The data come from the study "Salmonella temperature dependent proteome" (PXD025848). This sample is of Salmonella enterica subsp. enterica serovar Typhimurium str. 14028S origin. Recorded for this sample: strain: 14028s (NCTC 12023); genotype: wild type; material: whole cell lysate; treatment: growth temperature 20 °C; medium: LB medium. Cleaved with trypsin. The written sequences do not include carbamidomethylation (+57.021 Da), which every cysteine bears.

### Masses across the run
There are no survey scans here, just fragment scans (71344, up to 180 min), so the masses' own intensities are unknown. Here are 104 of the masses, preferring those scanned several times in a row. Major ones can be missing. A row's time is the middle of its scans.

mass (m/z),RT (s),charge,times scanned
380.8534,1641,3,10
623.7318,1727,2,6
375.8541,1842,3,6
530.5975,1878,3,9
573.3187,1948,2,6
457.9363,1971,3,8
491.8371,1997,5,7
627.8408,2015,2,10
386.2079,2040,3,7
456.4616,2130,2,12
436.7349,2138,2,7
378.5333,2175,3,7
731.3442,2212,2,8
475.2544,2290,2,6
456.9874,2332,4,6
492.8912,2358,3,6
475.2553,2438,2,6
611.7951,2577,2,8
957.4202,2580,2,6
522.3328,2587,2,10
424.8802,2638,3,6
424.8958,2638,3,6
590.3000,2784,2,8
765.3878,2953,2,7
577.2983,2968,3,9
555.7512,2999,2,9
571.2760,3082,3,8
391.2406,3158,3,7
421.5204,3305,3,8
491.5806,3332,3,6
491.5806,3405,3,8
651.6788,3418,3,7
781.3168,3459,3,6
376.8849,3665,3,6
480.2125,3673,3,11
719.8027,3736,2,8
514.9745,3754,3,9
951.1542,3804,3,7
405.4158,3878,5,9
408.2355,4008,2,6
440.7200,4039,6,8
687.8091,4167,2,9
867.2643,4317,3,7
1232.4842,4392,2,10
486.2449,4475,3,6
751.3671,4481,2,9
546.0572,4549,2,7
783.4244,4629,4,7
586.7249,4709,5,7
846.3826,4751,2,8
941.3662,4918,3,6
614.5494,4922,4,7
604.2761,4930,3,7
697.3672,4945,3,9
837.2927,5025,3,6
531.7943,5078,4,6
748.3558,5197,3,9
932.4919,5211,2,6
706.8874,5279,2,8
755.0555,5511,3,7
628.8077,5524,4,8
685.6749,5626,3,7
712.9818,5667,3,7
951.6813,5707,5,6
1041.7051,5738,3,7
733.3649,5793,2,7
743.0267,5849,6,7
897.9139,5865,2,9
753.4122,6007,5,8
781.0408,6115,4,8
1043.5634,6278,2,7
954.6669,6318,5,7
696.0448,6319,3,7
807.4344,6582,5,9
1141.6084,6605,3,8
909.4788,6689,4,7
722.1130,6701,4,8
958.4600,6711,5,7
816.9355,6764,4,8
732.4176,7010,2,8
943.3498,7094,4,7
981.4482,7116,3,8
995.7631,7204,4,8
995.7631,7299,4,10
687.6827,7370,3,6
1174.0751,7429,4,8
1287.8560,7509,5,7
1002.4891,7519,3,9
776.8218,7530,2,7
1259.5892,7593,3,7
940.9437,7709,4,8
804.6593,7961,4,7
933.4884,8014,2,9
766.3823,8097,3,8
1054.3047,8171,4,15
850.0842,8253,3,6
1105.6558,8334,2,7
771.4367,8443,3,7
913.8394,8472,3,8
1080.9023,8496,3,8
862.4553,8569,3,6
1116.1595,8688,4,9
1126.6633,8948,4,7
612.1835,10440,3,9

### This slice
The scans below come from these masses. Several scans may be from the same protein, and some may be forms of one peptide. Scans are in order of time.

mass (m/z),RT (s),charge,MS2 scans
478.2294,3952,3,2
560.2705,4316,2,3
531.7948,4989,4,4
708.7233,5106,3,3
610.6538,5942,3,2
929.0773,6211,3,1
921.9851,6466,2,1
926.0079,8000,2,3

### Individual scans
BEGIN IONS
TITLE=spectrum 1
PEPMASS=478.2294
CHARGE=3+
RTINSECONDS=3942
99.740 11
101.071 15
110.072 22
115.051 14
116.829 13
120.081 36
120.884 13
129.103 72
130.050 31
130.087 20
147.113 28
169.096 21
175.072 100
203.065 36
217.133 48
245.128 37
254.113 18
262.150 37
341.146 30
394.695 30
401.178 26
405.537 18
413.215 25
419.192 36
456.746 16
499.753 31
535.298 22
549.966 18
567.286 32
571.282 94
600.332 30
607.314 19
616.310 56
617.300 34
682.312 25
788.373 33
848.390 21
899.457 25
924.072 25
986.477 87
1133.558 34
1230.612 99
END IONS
Plausible peptides:
#1 DSPFSSLQSAHEK (almost certain, 99%)
Identified fragments: 147.113 is y(1); 413.215 is y(3); 571.282 is y(5); 899.457 is y(8); 1133.558 is y(10); 567.286 is y(10) 2+; 1230.612 is y(11); 203.065 is b(2); 129.103 is y(1)-H2O; 130.087 is y(1)-NH3; 682.312 is y(6)-NH3; 175.072 is a(2); 217.133 is int. PF-CO; 245.128 is int. PF; 419.192 is int. SPFS; 101.071 is imm Q; 110.072 is imm H; 120.081 is imm F

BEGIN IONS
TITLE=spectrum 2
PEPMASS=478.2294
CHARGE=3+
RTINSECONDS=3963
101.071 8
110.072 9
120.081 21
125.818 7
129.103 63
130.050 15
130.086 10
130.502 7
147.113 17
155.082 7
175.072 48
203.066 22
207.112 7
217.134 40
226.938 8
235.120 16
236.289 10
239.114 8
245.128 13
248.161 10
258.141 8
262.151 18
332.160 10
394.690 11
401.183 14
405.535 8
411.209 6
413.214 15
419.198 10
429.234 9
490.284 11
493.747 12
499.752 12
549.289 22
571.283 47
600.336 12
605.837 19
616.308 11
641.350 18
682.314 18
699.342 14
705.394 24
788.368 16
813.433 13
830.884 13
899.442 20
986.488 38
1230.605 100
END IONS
Same precursor as scan 1 and at about the same time. Recurring here: scan 1's b(2), y(1), y(3), y(5) and y(11).
Plausible peptides:
#1 DSPFSSLQSAHEK (almost certain, 99%)
Identified fragments: 147.113 is y(1); 413.214 is y(3); 207.112 is y(3) 2+; 571.283 is y(5); 699.342 is y(6); 986.488 is y(9); 493.747 is y(9) 2+; 1230.605 is y(11); 203.066 is b(2); 129.103 is y(1)-H2O; 130.086 is y(1)-NH3; 258.141 is y(2)-H2O; 682.314 is y(6)-NH3; 175.072 is a(2); 217.134 is int. PF-CO; 245.128 is int. PF; 332.160 is int. SPF; 101.071 is imm Q; 110.072 is imm H; 120.081 is imm F

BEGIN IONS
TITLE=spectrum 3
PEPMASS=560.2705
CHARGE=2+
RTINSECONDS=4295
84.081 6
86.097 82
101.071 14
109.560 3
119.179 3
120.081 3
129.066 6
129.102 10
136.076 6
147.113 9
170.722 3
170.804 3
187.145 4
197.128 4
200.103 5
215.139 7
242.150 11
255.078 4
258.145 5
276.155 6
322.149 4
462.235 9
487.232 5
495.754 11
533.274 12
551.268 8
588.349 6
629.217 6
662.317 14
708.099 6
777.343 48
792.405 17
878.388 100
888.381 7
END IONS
Plausible peptides:
#1 GALTDEAWEK (almost certain, 99%)
Identified fragments: 147.113 is y(1); 276.155 is y(2); 462.235 is y(3); 533.274 is y(4); 662.317 is y(5); 777.343 is y(6); 878.388 is y(7); 129.066 is b(2); 242.150 is b(3); 129.102 is y(1)-H2O; 258.145 is y(2)-H2O; 487.232 is y(8)-H2O 2+; 101.071 is a(2); 551.268 is precursor-H2O 2+; 187.145 is int. LT-CO; 197.128 is int. LT-H2O; 215.139 is int. LT; 84.081 is imm K-NH3; 86.097 is imm L/I

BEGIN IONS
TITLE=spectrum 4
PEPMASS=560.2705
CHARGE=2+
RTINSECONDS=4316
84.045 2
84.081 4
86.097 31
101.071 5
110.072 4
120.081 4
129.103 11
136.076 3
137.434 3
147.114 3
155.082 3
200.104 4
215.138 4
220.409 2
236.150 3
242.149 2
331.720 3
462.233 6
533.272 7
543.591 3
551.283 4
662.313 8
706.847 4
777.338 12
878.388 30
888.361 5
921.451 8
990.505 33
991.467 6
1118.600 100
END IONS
Same precursor as scan 3 and at about the same time. The peaks in common include that scan's b(3), y(1), y(3), y(4), y(5), y(6) and y(7).
Plausible peptides:
#1 GALTDEAWEK (almost certain, 99%)
Identified fragments: 147.114 is y(1); 462.233 is y(3); 533.272 is y(4); 662.313 is y(5); 777.338 is y(6); 878.388 is y(7); 991.467 is y(8); 242.149 is b(3); 129.103 is y(1)-H2O; 101.071 is a(2); 84.045 is imm E-H2O; 84.081 is imm K-NH3; 86.097 is imm L/I

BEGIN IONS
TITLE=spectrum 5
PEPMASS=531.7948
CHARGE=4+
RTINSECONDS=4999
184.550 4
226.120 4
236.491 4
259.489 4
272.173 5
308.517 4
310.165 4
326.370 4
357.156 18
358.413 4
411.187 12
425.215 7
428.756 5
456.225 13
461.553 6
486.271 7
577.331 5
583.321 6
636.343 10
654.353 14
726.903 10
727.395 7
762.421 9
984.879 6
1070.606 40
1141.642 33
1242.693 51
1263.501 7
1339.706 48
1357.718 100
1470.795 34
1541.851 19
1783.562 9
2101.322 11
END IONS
Plausible peptides:
#1 KTPQQALDTAVDRGNQLLR (highly likely, 90%)
Identified fragments: 428.756 is y(7) 2+; 486.271 is y(8) 2+; 1070.606 is y(9); 1141.642 is y(10); 1242.693 is y(11); 1357.718 is y(12); 1470.795 is y(13); 1541.851 is y(14); 583.321 is b(5); 654.353 is b(6); 1339.706 is y(12)-H2O; 726.903 is y(13)-H2O 2+; 727.395 is y(13)-NH3 2+; 762.421 is y(14)-H2O 2+; 636.343 is b(6)-H2O; 226.120 is int. PQ; 425.215 is int. PQQA

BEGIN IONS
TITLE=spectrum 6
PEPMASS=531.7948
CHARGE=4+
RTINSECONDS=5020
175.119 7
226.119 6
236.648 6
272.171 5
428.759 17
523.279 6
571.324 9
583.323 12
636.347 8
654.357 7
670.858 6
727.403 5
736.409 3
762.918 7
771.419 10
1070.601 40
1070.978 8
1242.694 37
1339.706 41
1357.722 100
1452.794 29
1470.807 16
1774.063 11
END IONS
Same precursor as scan 5 and at about the same time. The peaks in common include scan 5's b(5), b(6), y(7) 2+, y(9), y(11), y(12) and y(13).
Plausible peptides:
#1 KTPQQALDTAVDRGNQLLR (highly likely, 90%)
Identified fragments: 175.119 is y(1); 428.759 is y(7) 2+; 1070.601 is y(9); 571.324 is y(10) 2+; 1242.694 is y(11); 1357.722 is y(12); 1470.807 is y(13); 771.419 is y(14) 2+; 583.323 is b(5); 654.357 is b(6); 1339.706 is y(12)-H2O; 670.858 is y(12)-NH3 2+; 1452.794 is y(13)-H2O; 727.403 is y(13)-NH3 2+; 762.918 is y(14)-NH3 2+; 636.347 is b(6)-H2O; 226.119 is int. PQ

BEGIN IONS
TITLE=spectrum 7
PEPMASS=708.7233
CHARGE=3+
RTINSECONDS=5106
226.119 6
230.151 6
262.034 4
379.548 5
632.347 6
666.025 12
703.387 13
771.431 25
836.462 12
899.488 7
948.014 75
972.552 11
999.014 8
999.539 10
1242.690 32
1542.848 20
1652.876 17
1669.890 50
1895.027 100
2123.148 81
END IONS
Plausible peptides:
#1 KTPQQALDTAVDRGNQLLR (highly likely, 90%)
Identified fragments: 1242.690 is y(11); 771.431 is y(14) 2+; 1669.890 is y(15); 899.488 is y(16) 2+; 1895.027 is y(17); 948.014 is y(17) 2+; 632.347 is y(17) 3+; 666.025 is y(18) 3+; 230.151 is b(2); 1652.876 is y(15)-NH3; 226.119 is int. PQ

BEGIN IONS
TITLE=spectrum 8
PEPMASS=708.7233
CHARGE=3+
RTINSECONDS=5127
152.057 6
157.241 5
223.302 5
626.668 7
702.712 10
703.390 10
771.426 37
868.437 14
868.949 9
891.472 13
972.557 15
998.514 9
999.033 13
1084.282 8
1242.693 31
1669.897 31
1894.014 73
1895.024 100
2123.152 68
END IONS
The same precursor as scan 7 and at about the same time. The peaks in common include scan 7's y(11), y(14) 2+, y(15) and y(17).
Plausible peptides:
#1 KTPQQALDTAVDRGNQLLR (highly likely, 90%)
Identified fragments: 1242.693 is y(11); 771.426 is y(14) 2+; 1669.897 is y(15); 1895.024 is y(17); 702.712 is precursor-H2O 3+

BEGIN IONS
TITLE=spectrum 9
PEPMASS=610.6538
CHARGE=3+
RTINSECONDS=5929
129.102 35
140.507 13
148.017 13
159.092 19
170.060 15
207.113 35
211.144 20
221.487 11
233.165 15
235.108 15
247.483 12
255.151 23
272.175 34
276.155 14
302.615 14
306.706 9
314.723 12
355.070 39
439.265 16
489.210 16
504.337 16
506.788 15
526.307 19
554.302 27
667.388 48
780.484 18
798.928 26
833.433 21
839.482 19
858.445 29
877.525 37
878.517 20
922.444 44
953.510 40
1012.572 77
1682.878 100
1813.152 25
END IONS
Plausible peptides:
#1 FSDFALHPQVVEALEK (highly likely, 90%)
Identified fragments: 276.155 is y(2); 1012.572 is y(9); 506.788 is y(9) 2+; 1682.878 is y(15); 235.108 is b(2); 129.102 is y(1)-H2O; 207.113 is a(2)
Apparently also in the isolation window: IQRQIAENPILLYMK, charge 3, m/z 610.68; its peaks: 526.307 is b(4); 554.302 is y(4); 667.388 is y(5); 877.525 is y(7)

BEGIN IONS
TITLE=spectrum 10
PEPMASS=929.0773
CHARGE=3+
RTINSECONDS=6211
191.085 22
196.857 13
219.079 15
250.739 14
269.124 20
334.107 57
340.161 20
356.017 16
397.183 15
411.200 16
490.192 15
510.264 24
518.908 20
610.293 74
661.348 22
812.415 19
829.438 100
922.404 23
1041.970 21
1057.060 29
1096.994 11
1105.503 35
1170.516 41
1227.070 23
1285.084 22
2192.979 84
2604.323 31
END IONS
Plausible peptides:
#1 SMDLEQECETLREELNETNSETK (about even, 60%)
Identified fragments: 340.161 is y(6) 2+; 922.404 is y(8); 1105.503 is y(18) 2+; 219.079 is b(2); 334.107 is b(3); 2192.979 is y(18)-NH3; 1096.994 is y(18)-NH3 2+; 191.085 is a(2)

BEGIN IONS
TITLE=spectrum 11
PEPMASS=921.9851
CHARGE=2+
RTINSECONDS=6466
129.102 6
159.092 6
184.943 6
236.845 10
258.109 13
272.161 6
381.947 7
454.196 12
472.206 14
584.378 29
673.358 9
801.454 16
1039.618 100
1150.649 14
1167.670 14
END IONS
Plausible peptides:
#1 SETATWQPSASIPNLLK (about even, 60%)
Identified fragments: 584.378 is y(5); 1039.618 is y(10); 1167.670 is y(11); 129.102 is y(1)-H2O; 1150.649 is y(11)-NH3; 472.206 is b(5)-H2O; 272.161 is int. ASI; 159.092 is imm W

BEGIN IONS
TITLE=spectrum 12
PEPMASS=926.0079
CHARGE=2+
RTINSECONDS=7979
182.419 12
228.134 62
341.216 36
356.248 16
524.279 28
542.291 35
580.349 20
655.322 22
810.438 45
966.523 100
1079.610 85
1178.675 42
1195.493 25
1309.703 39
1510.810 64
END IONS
Plausible peptides:
#1 IVQRIAWCQQQVPPK (about even, 60%)
Identified fragments: 341.216 is b(3); 1510.810 is b(12)

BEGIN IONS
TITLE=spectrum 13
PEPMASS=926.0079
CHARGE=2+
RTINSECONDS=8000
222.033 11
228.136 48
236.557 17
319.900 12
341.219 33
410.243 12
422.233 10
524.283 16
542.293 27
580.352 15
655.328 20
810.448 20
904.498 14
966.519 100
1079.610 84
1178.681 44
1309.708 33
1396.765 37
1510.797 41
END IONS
Plausible peptides:
#1 IVQRIAWCQQQVPPK (about even, 60%)
Identified fragments: 341.219 is b(3); 1510.797 is b(12)

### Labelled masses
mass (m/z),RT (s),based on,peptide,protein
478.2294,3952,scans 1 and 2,DSPFSSLQSAHEK,yicS
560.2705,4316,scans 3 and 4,GALTDEAWEK,yicS
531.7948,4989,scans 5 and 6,KTPQQALDTAVDRGNQLLR,ugpB
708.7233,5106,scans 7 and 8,KTPQQALDTAVDRGNQLLR,ugpB
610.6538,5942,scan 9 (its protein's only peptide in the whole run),FSDFALHPQVVEALEK,rhlB (rests on one peptide)
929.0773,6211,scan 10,SMDLEQECETLREELNETNSETK (uncertain),"rpoC, if the peptide is right"
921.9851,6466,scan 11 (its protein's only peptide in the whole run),SETATWQPSASIPNLLK (uncertain),"epmA, if the peptide is right (rests on one peptide)"
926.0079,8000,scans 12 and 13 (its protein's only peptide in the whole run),IVQRIAWCQQQVPPK (uncertain),"PerC family transcriptional regulator (A0A3R1AZ01), if the peptide is right (rests on one peptide)"

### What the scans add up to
- Scans 1, 2, 3 and 4: 2 peptides of Uncharacterized protein YicS (yicS, Q7CPG1). These scans cover residues 22-34 and 49-58 of its 97 residues.